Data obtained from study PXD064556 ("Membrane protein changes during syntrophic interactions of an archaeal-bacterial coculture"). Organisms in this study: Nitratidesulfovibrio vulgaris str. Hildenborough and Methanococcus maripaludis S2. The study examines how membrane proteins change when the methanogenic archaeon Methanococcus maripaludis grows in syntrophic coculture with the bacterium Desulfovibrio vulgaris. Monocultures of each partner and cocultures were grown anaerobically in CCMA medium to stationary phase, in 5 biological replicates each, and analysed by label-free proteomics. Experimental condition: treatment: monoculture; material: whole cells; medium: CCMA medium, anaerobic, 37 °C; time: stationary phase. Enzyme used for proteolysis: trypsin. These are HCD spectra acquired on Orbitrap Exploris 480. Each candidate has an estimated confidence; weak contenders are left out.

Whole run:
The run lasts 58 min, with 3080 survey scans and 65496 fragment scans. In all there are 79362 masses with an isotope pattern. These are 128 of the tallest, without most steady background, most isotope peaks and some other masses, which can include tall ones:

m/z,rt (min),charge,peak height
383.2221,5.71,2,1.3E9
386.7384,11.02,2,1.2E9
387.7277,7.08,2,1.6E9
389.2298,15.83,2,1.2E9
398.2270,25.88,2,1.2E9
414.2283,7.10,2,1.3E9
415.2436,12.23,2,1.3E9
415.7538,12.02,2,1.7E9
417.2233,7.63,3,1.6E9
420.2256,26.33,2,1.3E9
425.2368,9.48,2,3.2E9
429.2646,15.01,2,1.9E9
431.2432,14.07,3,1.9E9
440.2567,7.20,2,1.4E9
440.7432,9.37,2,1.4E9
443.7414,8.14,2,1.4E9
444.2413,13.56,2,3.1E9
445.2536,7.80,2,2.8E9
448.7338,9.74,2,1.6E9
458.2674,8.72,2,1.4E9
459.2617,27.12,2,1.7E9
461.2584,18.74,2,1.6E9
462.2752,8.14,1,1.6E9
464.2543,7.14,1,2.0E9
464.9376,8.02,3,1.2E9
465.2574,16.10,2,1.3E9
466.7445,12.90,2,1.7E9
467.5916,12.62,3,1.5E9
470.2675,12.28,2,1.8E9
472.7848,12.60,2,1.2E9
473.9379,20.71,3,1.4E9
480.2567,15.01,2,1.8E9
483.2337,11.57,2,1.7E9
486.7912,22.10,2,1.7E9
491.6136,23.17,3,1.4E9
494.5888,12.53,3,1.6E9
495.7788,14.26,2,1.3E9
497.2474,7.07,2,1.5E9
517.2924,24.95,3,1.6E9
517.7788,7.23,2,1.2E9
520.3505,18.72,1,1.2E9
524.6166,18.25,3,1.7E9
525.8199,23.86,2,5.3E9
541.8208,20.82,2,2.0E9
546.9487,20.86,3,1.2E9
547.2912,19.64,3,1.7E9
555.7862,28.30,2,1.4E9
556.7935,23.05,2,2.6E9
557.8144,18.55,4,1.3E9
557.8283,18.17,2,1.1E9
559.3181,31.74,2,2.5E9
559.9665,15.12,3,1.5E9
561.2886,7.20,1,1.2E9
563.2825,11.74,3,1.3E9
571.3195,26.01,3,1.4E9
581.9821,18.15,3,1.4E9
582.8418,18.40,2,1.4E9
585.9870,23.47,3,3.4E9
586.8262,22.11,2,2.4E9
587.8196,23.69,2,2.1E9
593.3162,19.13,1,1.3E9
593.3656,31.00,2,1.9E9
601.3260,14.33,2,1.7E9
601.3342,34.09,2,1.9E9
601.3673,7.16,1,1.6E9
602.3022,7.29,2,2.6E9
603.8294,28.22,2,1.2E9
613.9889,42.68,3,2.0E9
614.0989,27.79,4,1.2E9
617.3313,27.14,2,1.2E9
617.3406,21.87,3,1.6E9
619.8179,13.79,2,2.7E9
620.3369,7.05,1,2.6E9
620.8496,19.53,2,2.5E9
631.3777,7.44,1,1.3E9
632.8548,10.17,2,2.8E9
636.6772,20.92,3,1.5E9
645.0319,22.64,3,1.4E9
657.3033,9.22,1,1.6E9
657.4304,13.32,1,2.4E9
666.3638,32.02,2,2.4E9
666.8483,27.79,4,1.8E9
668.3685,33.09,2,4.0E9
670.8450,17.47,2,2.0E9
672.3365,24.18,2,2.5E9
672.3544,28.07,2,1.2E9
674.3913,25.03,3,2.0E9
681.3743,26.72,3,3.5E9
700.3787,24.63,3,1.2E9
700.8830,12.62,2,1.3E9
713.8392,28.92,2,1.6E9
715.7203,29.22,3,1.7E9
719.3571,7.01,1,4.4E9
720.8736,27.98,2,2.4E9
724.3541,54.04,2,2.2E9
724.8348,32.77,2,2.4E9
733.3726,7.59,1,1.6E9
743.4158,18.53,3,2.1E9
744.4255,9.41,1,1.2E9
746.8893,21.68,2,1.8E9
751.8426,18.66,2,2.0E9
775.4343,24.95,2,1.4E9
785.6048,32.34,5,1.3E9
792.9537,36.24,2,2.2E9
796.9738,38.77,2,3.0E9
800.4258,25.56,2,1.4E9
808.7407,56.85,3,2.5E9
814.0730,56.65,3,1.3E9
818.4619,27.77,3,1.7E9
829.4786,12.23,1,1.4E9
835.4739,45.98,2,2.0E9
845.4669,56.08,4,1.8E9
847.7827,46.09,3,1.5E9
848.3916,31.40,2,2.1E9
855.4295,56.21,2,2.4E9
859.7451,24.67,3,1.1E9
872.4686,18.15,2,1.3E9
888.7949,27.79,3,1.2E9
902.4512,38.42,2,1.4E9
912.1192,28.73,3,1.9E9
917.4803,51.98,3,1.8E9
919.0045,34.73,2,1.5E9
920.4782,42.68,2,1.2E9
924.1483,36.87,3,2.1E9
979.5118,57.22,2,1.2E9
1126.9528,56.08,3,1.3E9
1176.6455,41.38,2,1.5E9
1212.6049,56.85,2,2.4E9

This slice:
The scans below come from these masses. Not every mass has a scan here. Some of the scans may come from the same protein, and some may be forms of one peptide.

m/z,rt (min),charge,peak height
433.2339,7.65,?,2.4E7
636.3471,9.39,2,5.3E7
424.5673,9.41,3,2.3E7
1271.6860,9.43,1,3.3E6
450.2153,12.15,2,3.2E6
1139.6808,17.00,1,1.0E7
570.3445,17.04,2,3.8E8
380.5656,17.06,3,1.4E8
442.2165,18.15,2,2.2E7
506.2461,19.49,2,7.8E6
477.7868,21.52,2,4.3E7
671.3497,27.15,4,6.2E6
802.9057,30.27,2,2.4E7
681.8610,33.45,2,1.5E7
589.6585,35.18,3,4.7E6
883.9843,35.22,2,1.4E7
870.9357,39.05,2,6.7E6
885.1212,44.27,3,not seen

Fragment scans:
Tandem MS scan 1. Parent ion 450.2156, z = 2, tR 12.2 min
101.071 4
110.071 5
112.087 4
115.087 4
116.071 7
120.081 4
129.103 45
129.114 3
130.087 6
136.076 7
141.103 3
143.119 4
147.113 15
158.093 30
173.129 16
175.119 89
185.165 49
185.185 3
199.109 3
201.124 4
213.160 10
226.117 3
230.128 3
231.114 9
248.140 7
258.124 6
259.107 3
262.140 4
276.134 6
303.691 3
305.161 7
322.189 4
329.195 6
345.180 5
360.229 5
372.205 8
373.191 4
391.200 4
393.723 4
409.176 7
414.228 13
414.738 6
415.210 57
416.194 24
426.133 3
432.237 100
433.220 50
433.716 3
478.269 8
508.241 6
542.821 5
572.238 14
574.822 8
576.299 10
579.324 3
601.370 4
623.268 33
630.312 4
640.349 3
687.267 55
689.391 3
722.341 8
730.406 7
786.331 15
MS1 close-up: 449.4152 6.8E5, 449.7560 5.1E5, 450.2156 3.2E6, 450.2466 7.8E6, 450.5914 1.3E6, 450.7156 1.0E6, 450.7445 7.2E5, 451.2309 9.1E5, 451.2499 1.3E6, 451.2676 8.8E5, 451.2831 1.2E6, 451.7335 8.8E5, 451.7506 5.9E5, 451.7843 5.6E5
Match: LVDYM[+15.9949]DK
Estimated confidence: very high
Annotation: 129.103 y_1-H2O+, 130.087 y_1-NH3+, 136.076 Imm-Y, 147.113 y_1+, 185.165 a_2+, 213.160 b_2+, 262.140 y_2+, 345.180 y_3-CH4SO+, 409.176 y_3+, 426.133 internal DYM[+15.9949], 508.241 y_4-CH4SO+, 572.238 y_4+, 623.268 y_5-CH4SO+, 687.267 y_5+, 722.341 y_6-CH4SO+, 786.331 y_6+

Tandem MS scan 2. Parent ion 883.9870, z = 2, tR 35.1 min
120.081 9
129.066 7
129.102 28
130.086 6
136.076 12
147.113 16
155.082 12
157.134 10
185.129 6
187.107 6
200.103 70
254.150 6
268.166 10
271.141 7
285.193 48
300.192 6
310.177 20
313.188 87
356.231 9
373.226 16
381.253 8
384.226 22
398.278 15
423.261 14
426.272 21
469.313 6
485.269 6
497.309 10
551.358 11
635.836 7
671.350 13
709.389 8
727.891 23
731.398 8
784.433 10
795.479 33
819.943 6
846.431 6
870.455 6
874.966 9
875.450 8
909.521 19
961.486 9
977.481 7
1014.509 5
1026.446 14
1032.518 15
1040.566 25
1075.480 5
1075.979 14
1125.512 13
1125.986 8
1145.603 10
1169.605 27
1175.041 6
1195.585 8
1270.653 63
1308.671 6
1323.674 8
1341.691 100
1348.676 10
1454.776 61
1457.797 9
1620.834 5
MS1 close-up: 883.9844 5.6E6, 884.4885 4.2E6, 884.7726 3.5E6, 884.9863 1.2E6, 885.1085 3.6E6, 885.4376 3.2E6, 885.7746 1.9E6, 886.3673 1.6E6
Match: GAAIIATEMNPFKLYK
Estimated confidence: very high
Annotation: 120.081 Imm-F, 129.066 b_2+, 129.102 y_1-H2O+, 130.086 y_1-NH3+, 136.076 Imm-Y, 147.113 y_1+, 157.134 internal AI-CO, 185.129 internal AI, 200.103 b_3+, 285.193 a_4+, 310.177 y_2+, 313.188 b_4+, 373.226 internal PFK, 398.278 a_5+, 423.261 y_3+, 426.272 b_5+, 469.313 a_6+, 497.309 b_6+, 551.358 y_4+, 635.836 y_10++, 671.350 y_11++, 709.389 b_8-H2O+, 727.891 y_12++, 784.433 y_13++, 795.479 y_6+, 909.521 y_7+, 1040.566 y_8+, 1169.605 y_9+, 1270.653 y_10+, 1323.674 y_11-H2O+, 1341.691 y_11+, 1454.776 y_12+, 1457.797 b_14+

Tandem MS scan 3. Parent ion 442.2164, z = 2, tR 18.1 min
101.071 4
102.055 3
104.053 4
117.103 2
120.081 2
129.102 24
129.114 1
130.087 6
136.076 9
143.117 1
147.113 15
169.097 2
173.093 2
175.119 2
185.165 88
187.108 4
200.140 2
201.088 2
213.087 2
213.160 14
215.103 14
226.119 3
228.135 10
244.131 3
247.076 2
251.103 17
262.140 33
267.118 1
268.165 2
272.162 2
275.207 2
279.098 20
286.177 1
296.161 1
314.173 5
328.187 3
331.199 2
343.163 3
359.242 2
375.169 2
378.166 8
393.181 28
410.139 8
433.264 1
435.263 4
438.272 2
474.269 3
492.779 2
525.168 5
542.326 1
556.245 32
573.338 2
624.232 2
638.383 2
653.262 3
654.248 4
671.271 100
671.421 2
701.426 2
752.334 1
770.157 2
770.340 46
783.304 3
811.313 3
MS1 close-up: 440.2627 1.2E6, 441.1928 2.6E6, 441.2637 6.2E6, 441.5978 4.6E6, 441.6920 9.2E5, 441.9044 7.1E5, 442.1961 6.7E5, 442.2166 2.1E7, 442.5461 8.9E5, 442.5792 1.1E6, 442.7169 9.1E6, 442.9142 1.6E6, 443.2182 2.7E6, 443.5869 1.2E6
Against scan 1, the neutral mass is about 16.00 Da lighter. The peaks in common include scan 1's b_2+, y_1+ and y_2+. Moved by the same mass: scan 1's y_3+ to 393.181, y_4+ to 556.245, y_5+ to 671.271, y_6+ to 770.340.
Match: LVDYMDK
Estimated confidence: very high
Annotation: 104.053 Imm-M, 129.102 y_1-H2O+, 130.087 y_1-NH3+, 136.076 Imm-Y, 147.113 y_1+, 185.165 a_2+, 187.108 internal VD-CO, 213.160 b_2+, 215.103 internal VD, 244.131 y_2-H2O+, 247.076 internal MD, 251.103 internal DY-CO, 262.140 y_2+, 279.098 internal DY, 328.187 b_3+, 375.169 y_3-H2O+, 378.166 internal VDY, 393.181 y_3+, 410.139 internal DYM, 525.168 internal DYMD, 556.245 y_4+, 653.262 y_5-H2O+, 654.248 y_5-NH3+, 671.271 y_5+, 752.334 y_6-H2O+, 770.340 y_6+

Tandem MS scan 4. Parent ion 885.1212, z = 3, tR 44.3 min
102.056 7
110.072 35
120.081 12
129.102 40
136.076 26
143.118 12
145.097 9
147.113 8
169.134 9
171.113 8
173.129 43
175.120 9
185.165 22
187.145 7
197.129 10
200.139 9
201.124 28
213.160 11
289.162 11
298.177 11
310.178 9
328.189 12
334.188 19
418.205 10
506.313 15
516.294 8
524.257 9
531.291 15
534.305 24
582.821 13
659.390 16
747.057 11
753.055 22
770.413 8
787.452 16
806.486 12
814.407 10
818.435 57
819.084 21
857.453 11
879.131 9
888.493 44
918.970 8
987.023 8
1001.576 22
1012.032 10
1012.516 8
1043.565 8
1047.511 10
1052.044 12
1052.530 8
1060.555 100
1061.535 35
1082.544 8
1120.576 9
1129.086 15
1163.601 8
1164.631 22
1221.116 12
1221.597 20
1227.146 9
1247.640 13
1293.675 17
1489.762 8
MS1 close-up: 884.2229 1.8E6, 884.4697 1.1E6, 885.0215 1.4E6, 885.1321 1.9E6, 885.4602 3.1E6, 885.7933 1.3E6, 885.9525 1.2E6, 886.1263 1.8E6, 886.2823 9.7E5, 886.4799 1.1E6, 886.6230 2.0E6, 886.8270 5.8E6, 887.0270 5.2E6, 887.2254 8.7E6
Match: no confident match

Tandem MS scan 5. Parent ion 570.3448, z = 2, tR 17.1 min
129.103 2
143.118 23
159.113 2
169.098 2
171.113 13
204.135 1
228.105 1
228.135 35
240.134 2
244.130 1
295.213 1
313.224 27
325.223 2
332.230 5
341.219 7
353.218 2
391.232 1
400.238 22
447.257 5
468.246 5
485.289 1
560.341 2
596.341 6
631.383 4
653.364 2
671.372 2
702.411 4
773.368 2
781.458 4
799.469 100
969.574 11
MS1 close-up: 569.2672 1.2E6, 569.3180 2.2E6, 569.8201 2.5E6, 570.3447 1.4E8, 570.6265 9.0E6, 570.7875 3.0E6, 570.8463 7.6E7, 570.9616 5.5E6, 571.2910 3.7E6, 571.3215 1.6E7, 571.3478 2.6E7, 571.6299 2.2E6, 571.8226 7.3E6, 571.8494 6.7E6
Match: AVGIPAAIDKGK
Estimated confidence: very high
Annotation: 129.103 y_1-H2O+, 143.118 a_2+, 169.098 internal PA, 171.113 b_2+, 204.135 y_2+, 228.135 b_3+, 240.134 internal PAA, 244.130 internal DK, 313.224 a_4+, 332.230 y_3+, 341.219 b_4+, 353.218 internal IPAA, 391.232 y_8-H2O++, 400.238 y_8++, 447.257 y_4+, 468.246 internal PAAID, 485.289 y_10++, 560.341 y_5+, 596.341 internal PAAIDK, 631.383 y_6+, 702.411 y_7+, 781.458 y_8-H2O+, 799.469 y_8+, 969.574 y_10+

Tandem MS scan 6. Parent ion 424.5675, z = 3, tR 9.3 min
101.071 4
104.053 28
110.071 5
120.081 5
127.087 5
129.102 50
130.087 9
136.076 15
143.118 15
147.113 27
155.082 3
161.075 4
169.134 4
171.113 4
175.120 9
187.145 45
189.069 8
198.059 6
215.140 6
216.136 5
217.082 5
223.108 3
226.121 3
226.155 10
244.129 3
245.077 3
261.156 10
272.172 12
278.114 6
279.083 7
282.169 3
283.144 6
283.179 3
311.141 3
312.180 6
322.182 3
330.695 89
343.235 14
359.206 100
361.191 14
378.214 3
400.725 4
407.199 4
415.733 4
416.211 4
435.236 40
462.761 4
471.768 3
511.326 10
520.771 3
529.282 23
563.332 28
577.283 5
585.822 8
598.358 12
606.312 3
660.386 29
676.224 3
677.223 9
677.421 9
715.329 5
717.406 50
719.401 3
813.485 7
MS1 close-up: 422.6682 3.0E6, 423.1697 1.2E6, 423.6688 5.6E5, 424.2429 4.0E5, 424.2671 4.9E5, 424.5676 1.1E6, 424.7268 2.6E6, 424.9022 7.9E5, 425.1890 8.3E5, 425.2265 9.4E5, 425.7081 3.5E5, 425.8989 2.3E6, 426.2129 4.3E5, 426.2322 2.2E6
Match: TLDESKSPAPVK
Estimated confidence: very high
Annotation: 129.102 y_1-H2O+, 130.087 y_1-NH3+, 147.113 y_1+, 187.145 a_2+, 215.140 b_2+, 343.235 y_3+, 462.761 y_9-H2O++, 471.768 y_9++, 511.326 y_5+, 520.771 y_10-NH3++, 529.282 y_10++, 585.822 y_11++, 598.358 y_6+, 813.485 y_8+
Probable co-eluting peptide: MGPKYPR (2+, m/z 424.73): 175.120 y_1+, 189.069 b_2+, 272.172 y_2+, 435.236 y_3+, 563.332 y_4+, 577.283 b_5+, 660.386 y_5+, 717.406 y_6+

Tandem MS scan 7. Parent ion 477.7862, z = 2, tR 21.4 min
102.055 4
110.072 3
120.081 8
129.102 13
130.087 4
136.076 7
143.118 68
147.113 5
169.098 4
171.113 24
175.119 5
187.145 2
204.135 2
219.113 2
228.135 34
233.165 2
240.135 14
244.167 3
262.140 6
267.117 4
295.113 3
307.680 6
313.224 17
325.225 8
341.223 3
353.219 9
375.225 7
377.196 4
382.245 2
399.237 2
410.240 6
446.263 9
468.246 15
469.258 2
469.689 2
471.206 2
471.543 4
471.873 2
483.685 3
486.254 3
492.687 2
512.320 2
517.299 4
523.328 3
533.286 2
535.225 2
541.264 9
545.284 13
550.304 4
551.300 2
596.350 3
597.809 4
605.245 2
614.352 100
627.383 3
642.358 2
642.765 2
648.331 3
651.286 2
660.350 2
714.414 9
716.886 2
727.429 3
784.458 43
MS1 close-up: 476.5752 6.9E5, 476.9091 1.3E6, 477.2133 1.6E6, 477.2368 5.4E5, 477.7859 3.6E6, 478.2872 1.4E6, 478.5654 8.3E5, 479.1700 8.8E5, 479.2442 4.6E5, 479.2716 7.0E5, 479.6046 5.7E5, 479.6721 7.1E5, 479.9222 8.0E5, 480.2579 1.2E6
Against scan 5, the neutral mass is about 185.12 Da lighter. Recurring here: scan 5's b_2+, b_3+ and b_4+. Moved by the same mass: scan 5's y_3+ to 147.113 (y_1+ here), y_4+ to 262.140 (y_2+ here), y_5+ to 375.225 (y_3+ here), y_6+ to 446.263 (y_4+ here), y_7+ to 517.299 (y_5+ here).
Match: AVGIPAAIDK
Estimated confidence: very high
Annotation: 129.102 y_1-H2O+, 130.087 y_1-NH3+, 143.118 a_2+, 147.113 y_1+, 169.098 internal PA, 171.113 b_2+, 228.135 b_3+, 240.135 internal PAA, 262.140 y_2+, 307.680 y_6++, 313.224 a_4+, 341.223 b_4+, 353.219 internal IPAA, 375.225 y_3+, 446.263 y_4+, 468.246 internal PAAID, 517.299 y_5+, 614.352 y_6+, 784.458 y_8+
Probable co-eluting peptide: LREITTIYRNDGVAMR (4+, m/z 477.76): 175.119 y_1+, 377.196 y_3+, 399.237 b_3+, 512.320 b_4+, 533.286 y_5+, 714.414 b_6+

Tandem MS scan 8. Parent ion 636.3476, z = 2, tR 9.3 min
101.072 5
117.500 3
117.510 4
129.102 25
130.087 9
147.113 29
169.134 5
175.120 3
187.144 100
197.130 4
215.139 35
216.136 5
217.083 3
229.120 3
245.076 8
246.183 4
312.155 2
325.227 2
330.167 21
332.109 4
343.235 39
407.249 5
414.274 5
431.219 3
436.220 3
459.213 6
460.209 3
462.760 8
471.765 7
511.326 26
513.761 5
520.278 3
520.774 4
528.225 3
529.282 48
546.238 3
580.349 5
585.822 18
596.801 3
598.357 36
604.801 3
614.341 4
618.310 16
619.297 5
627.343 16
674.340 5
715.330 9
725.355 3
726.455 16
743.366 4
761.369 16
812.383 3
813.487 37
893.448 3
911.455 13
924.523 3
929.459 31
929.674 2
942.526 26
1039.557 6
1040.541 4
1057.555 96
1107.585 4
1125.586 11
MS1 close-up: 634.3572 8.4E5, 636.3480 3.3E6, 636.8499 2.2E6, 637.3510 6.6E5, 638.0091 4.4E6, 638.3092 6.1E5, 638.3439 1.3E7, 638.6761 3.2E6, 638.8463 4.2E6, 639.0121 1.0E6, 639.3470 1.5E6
Same neutral mass as scan 6, in a different charge state and at about the same time. Recurring here: that scan's y_1+, y_3+, y_5+, y_6+, y_8+, y_9++, y_10++ and y_11++.
Match: TLDESKSPAPVK
Estimated confidence: very high
Annotation: 129.102 y_1-H2O+, 130.087 y_1-NH3+, 147.113 y_1+, 187.144 a_2+, 197.130 b_2-H2O+, 215.139 b_2+, 216.136 internal SK, 217.083 internal ES, 229.120 internal LD, 245.076 internal DE, 246.183 y_2+, 312.155 b_3-H2O+, 325.227 y_3-H2O+, 330.167 b_3+, 332.109 internal DES, 343.235 y_3+, 407.249 y_8++, 414.274 y_4+, 459.213 b_4+, 462.760 y_9-H2O++, 471.765 y_9++, 511.326 y_5+, 513.761 b_10++, 520.278 y_10-H2O++, 520.774 y_10-NH3++, 528.225 b_5-H2O+, 529.282 y_10++, 546.238 b_5+, 580.349 y_6-H2O+, 585.822 y_11++, 598.357 y_6+, 627.343 precursor-H2O++, 674.340 b_6+, 726.455 y_7+, 743.366 b_7-H2O+, 761.369 b_7+, 813.487 y_8+, 911.455 b_9-H2O+, 924.523 y_9-H2O+, 929.459 b_9+, 942.526 y_9+, 1039.557 y_10-H2O+, 1040.541 y_10-NH3+, 1057.555 y_10+, 1107.585 b_11-H2O+, 1125.586 b_11+

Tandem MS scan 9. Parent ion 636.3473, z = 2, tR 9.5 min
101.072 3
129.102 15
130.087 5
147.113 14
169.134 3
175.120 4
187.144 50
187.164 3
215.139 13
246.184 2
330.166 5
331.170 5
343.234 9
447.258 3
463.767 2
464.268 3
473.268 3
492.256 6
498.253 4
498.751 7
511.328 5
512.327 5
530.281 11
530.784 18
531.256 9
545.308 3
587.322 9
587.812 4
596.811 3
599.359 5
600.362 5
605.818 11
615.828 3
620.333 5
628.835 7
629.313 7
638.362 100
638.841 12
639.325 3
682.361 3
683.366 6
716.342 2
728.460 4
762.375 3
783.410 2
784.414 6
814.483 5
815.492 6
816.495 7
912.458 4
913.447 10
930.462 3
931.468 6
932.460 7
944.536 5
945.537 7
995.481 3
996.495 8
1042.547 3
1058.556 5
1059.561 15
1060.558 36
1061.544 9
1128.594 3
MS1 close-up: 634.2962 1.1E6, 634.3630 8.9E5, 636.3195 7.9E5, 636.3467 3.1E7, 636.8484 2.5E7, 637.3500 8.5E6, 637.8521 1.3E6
The same precursor as scan 8 and at about the same time. Recurring here: scan 8's b_2+, b_3+, y_1+, y_2+, y_3+ and y_5+.
Match: TLDESKSPAPVK
Estimated confidence: very high
Annotation: 129.102 y_1-H2O+, 130.087 y_1-NH3+, 147.113 y_1+, 187.144 a_2+, 215.139 b_2+, 246.184 y_2+, 330.166 b_3+, 343.234 y_3+, 511.328 y_5+
Probable co-eluting peptide: TLM[+15.9949]ETHEQIR (2+, m/z 637.32): 175.120 y_1+, 545.308 y_4+, 682.361 y_5+, 783.410 y_6+, 912.458 y_7+

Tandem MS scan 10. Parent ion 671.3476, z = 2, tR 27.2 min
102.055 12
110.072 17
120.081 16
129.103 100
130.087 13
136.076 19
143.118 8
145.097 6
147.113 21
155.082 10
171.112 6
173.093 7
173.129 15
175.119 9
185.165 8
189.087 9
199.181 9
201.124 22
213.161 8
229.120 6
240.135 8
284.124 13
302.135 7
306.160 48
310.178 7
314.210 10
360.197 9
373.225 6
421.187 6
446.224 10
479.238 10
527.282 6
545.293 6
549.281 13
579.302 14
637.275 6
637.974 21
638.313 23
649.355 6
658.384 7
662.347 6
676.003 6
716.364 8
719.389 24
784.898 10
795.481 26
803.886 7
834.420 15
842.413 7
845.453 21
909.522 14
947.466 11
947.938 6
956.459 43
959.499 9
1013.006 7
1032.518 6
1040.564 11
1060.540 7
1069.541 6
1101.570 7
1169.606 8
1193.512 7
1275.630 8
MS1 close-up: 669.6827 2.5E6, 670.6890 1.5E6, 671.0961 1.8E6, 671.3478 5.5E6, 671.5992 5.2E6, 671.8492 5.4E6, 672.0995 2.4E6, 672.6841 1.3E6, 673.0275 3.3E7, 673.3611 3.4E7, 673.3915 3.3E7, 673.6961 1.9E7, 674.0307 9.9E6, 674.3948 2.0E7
Relative to scan 2, this peptide measures about 425.28 Da lighter. Shared peaks include scan 2's y_1+, y_2+, y_6+, y_7+, y_8+ and y_9+. Moved by the same mass: scan 2's b_14+ to 1032.518 (b_9+ here).
Match: ATEMNPFKLYK
Estimated confidence: very high
Annotation: 102.055 Imm-E, 120.081 Imm-F, 129.103 y_1-H2O+, 130.087 y_1-NH3+, 136.076 Imm-Y, 145.097 a_2+, 147.113 y_1+, 155.082 b_2-H2O+, 173.093 b_2+, 284.124 b_3-H2O+, 302.135 b_3+, 310.178 y_2+, 373.225 internal PFK, 662.347 precursor-H2O++, 795.481 y_6+, 909.522 y_7+, 1032.518 b_9+, 1040.564 y_8+, 1169.606 y_9+

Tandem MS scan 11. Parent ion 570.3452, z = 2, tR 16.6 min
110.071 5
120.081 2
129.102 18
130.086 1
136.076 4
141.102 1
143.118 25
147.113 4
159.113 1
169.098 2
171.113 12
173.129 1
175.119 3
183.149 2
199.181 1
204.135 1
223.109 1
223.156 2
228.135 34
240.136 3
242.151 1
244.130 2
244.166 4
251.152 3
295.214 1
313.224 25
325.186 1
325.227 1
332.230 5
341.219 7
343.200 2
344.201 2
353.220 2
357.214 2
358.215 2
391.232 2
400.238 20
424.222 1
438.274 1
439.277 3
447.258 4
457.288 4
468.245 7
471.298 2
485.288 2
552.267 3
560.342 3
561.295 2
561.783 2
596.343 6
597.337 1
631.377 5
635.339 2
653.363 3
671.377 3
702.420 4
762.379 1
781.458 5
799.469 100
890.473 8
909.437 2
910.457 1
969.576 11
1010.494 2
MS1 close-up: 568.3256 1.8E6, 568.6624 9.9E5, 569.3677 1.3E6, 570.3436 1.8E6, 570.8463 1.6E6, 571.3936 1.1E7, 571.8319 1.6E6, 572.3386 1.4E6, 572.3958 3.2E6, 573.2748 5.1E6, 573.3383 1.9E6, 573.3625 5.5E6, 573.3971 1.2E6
Same precursor as scan 5. The peaks in common include that scan's y_4+, y_5+, y_6+, y_7+, y_8+, y_8++, y_10+ and y_10++.
Match: AVGIPAAIDKGK
Estimated confidence: very high
Annotation: 129.102 y_1-H2O+, 130.086 y_1-NH3+, 141.102 internal PA-CO, 143.118 a_2+, 147.113 y_1+, 169.098 internal PA, 171.113 b_2+, 204.135 y_2+, 228.135 b_3+, 240.136 internal PAA, 244.130 internal DK, 313.224 a_4+, 332.230 y_3+, 341.219 b_4+, 343.200 y_7-NH3++, 353.220 internal IPAA, 357.214 internal IDK, 391.232 y_8-H2O++, 400.238 y_8++, 438.274 b_5+, 447.258 y_4+, 468.245 internal PAAID, 485.288 y_10++, 560.342 y_5+, 596.343 internal PAAIDK, 631.377 y_6+, 702.420 y_7+, 781.458 y_8-H2O+, 799.469 y_8+, 969.576 y_10+

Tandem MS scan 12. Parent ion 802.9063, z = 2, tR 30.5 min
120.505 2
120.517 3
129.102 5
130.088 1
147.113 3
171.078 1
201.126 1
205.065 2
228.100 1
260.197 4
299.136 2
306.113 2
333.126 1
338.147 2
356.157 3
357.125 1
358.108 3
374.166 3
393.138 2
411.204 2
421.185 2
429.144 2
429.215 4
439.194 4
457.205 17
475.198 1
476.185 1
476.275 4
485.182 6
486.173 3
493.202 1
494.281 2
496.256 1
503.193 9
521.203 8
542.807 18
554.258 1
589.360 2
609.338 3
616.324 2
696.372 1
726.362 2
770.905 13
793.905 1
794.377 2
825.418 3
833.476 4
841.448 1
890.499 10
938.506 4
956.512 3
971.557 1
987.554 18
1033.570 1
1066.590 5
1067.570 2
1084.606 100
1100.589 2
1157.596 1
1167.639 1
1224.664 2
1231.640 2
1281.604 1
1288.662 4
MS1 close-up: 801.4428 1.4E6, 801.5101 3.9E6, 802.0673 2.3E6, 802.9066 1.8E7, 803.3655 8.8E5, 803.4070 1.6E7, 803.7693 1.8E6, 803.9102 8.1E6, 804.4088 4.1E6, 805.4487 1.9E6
Match: AGSTGM[+15.9949]PPGPFLSELK
Estimated confidence: very high
Annotation: 129.102 y_1-H2O+, 130.088 y_1-NH3+, 147.113 y_1+, 201.126 internal LS, 205.065 internal GM[+15.9949], 260.197 y_2+, 299.136 b_4-H2O+, 306.113 internal TGM[+15.9949], 356.157 b_5-H2O+, 374.166 b_5+, 457.205 b_6-CH4SO+, 476.275 y_4+, 494.281 y_9++, 496.256 internal PPGPF, 503.193 b_6-H2O+, 521.203 b_6+, 542.807 y_10++, 554.258 b_7-CH4SO+, 589.360 y_5+, 609.338 internal PPGPFL, 616.324 y_11++, 770.905 precursor-CH4SO++, 793.905 precursor-H2O++, 833.476 y_7+, 890.499 y_8+, 987.554 y_9+, 1066.590 y_10-H2O+, 1067.570 y_10-NH3+, 1084.606 y_10+, 1167.639 y_11-CH4SO+, 1224.664 y_12-CH4SO+, 1231.640 y_11+, 1288.662 y_12+

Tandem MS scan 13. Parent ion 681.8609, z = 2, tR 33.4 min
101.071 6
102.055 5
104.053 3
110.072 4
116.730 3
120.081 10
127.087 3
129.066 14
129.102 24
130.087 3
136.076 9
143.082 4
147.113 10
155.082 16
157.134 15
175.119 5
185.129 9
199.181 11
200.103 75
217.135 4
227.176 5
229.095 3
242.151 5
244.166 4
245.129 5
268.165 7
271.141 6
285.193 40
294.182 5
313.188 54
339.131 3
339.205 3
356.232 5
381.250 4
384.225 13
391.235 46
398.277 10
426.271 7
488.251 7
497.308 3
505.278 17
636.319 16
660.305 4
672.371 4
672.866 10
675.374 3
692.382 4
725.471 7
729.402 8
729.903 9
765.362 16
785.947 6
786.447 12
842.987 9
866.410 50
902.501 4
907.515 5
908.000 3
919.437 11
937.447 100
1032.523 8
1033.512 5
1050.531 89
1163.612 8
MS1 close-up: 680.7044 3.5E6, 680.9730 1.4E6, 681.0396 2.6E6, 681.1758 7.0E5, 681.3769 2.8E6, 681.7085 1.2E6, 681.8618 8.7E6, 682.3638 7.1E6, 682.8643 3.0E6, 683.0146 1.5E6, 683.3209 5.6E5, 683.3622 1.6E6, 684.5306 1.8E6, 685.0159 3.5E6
Against scan 2, this peptide measures about 404.25 Da lighter. Shared peaks include scan 2's b_2+, b_3+, b_4+, b_5+, b_6+ and y_1+. Shifted by that mass: scan 2's y_6+ to 391.235 (y_3+ here), y_7+ to 505.278 (y_4+ here), y_8+ to 636.319 (y_5+ here), y_9+ to 765.362 (y_6+ here), y_10+ to 866.410 (y_7+ here).
Match: GAAIIATEMNPFK
Estimated confidence: very high
Annotation: 101.071 a_2+, 102.055 Imm-E, 104.053 Imm-M, 120.081 Imm-F, 129.066 b_2+, 129.102 y_1-H2O+, 130.087 y_1-NH3+, 143.082 internal AA, 147.113 y_1+, 157.134 internal AI-CO, 185.129 internal AI, 199.181 internal II-CO, 200.103 b_3+, 217.135 internal PF-CO, 227.176 internal II, 245.129 internal PF, 285.193 a_4+, 294.182 y_2+, 313.188 b_4+, 391.235 y_3+, 398.277 a_5+, 426.271 b_5+, 488.251 y_4-NH3+, 497.308 b_6+, 505.278 y_4+, 636.319 y_5+, 765.362 y_6+, 866.410 y_7+, 919.437 y_8-H2O+, 937.447 y_8+, 1032.523 y_9-H2O+, 1033.512 y_9-NH3+, 1050.531 y_9+, 1163.612 y_10+

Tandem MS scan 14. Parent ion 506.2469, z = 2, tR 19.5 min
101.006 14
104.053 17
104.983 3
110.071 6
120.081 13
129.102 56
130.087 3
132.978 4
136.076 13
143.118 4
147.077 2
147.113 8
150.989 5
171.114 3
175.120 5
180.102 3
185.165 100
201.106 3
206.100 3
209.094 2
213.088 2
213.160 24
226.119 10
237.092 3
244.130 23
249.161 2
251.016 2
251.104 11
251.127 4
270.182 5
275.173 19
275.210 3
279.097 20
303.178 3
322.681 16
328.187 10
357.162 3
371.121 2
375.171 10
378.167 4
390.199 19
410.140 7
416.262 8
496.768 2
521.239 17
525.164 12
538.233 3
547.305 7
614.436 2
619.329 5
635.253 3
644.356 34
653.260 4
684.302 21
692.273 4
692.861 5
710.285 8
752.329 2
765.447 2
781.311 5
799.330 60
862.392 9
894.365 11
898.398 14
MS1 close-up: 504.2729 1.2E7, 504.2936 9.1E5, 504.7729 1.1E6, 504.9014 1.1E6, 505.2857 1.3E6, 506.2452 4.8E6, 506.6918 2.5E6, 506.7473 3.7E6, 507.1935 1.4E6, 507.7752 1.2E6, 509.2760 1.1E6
Against scan 3, the neutral mass is about 128.06 Da heavier. Recurring here: scan 3's b_2+ and b_3+. Shifted by that mass: that scan's y_1+ to 275.173 (y_3+ here), y_2+ to 390.199 (y_4+ here), y_3+ to 521.239 (y_5+ here), y_4+ to 684.302 (y_6+ here), y_5+ to 799.330 (y_7+ here).
Match: LVDYMDKGA
Estimated confidence: very high
Annotation: 104.053 Imm-M, 136.076 Imm-Y, 147.077 y_2+, 185.165 a_2+, 213.160 b_2+, 244.130 internal DK, 251.104 internal DY-CO, 275.173 y_3+, 279.097 internal DY, 328.187 b_3+, 375.171 internal MDK, 378.167 internal VDY, 390.199 y_4+, 410.140 internal DYM, 521.239 y_5+, 525.164 internal DYMD, 538.233 internal YMDK, 684.302 y_6+, 799.330 y_7+, 898.398 y_8+

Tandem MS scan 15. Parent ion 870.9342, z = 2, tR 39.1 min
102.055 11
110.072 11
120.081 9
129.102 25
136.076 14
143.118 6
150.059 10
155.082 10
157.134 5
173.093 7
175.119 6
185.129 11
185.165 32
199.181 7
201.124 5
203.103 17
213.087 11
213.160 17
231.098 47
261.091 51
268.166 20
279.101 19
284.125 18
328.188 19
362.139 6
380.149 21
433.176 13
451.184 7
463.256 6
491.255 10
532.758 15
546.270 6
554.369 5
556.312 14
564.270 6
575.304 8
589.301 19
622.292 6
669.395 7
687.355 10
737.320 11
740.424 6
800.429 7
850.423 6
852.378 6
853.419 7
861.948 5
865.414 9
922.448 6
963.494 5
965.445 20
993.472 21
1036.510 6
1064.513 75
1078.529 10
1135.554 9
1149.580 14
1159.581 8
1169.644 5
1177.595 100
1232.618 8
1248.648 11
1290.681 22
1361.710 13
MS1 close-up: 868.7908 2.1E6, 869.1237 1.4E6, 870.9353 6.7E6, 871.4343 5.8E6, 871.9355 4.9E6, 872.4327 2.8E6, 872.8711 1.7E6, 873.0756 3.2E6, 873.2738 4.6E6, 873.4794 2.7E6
Match: LVDYMDKGAAIIATEM
Estimated confidence: very high
Annotation: 102.055 Imm-E, 136.076 Imm-Y, 150.059 y_1+, 155.082 internal AT-H2O, 157.134 internal AI-CO, 173.093 internal AT, 185.129 internal AI, 185.165 a_2+, 203.103 internal TE-CO, 213.087 internal TE-H2O, 213.160 b_2+, 231.098 internal TE, 261.091 y_2-H2O+, 279.101 y_2+, 328.188 b_3+, 362.139 y_3-H2O+, 380.149 y_3+, 433.176 y_4-H2O+, 451.184 y_4+, 463.256 a_4+, 491.255 b_4+, 532.758 b_10++, 564.270 y_5+, 589.301 b_11++, 622.292 b_5+, 737.320 b_6+, 865.414 b_7+, 993.472 b_9+, 1036.510 a_10+, 1064.513 b_10+, 1159.581 b_11-H2O+, 1177.595 b_11+, 1290.681 b_12+, 1361.710 b_13+

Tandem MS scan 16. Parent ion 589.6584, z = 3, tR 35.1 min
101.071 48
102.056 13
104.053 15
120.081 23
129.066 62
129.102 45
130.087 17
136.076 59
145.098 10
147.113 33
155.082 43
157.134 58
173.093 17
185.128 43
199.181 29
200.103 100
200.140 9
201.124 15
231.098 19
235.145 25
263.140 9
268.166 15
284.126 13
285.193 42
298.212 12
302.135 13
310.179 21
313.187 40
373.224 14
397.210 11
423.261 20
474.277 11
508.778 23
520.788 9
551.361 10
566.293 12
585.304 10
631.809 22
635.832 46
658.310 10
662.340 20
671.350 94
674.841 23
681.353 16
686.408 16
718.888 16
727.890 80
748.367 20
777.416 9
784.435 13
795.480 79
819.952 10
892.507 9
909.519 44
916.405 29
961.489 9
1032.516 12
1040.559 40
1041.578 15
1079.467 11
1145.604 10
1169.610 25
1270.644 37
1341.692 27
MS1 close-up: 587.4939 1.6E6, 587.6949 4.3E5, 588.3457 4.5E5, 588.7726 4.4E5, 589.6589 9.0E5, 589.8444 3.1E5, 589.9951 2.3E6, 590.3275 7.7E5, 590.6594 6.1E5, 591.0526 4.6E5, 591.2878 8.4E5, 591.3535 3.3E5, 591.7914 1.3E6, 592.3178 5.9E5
The same neutral mass as scan 2, at another charge and at about the same time. Recurring here: scan 2's y_8+, y_9+, y_10+, y_10++, y_11+, y_11++, y_12++ and y_13++.
Match: GAAIIATEMNPFKLYK
Estimated confidence: very high
Annotation: 101.071 a_2+, 102.056 Imm-E, 104.053 Imm-M, 120.081 Imm-F, 129.066 b_2+, 129.102 y_1-H2O+, 130.087 y_1-NH3+, 136.076 Imm-Y, 145.098 internal AT-CO, 147.113 y_1+, 155.082 internal AT-H2O, 157.134 internal AI-CO, 173.093 internal AT, 185.128 internal AI, 200.103 b_3+, 231.098 internal TE, 284.126 internal ATE-H2O, 285.193 a_4+, 298.212 internal AII, 302.135 internal ATE, 310.179 y_2+, 313.187 b_4+, 373.224 internal PFK, 423.261 y_3+, 520.788 y_8++, 551.361 y_4+, 585.304 y_9++, 635.832 y_10++, 662.340 y_11-H2O++, 671.350 y_11++, 718.888 y_12-H2O++, 727.890 y_12++, 784.435 y_13++, 795.480 y_6+, 819.952 y_14++, 892.507 y_7-NH3+, 909.519 y_7+, 1040.559 y_8+, 1169.610 y_9+, 1270.644 y_10+, 1341.692 y_11+

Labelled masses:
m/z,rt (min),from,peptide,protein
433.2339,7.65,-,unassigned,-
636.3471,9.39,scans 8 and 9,TLDESKSPAPVK,rpl10
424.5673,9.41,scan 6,TLDESKSPAPVK,rpl10
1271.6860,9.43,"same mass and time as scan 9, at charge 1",TLDESKSPAPVK,rpl10
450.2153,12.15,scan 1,LVDYM[+15.9949]DK,rpl10
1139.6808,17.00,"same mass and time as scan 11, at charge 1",AVGIPAAIDKGK,rpl10
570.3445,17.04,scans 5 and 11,AVGIPAAIDKGK,rpl10
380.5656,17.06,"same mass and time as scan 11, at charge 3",AVGIPAAIDKGK,rpl10
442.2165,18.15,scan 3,LVDYMDK,rpl10
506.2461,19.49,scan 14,LVDYMDKGA,rpl10
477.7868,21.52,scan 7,AVGIPAAIDK,rpl10
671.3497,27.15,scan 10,ATEMNPFKLYK,rpl10
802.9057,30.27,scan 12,AGSTGM[+15.9949]PPGPFLSELK,rpl10
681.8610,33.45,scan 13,GAAIIATEMNPFK,rpl10
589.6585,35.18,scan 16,GAAIIATEMNPFKLYK,rpl10
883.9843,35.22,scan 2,GAAIIATEMNPFKLYK,rpl10
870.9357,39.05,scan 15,LVDYMDKGAAIIATEM,rpl10
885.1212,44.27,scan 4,unassigned,-

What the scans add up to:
- Scans 1, 2, 3, 5, 6, 7, 8, 9, 10, 11, 12, 13, 14, 15 and 16: 10 peptides of Large ribosomal subunit protein uL10 (rpl10, Q6M0L1). These scans cover residues 84-118 and 131-158 of its 335 residues.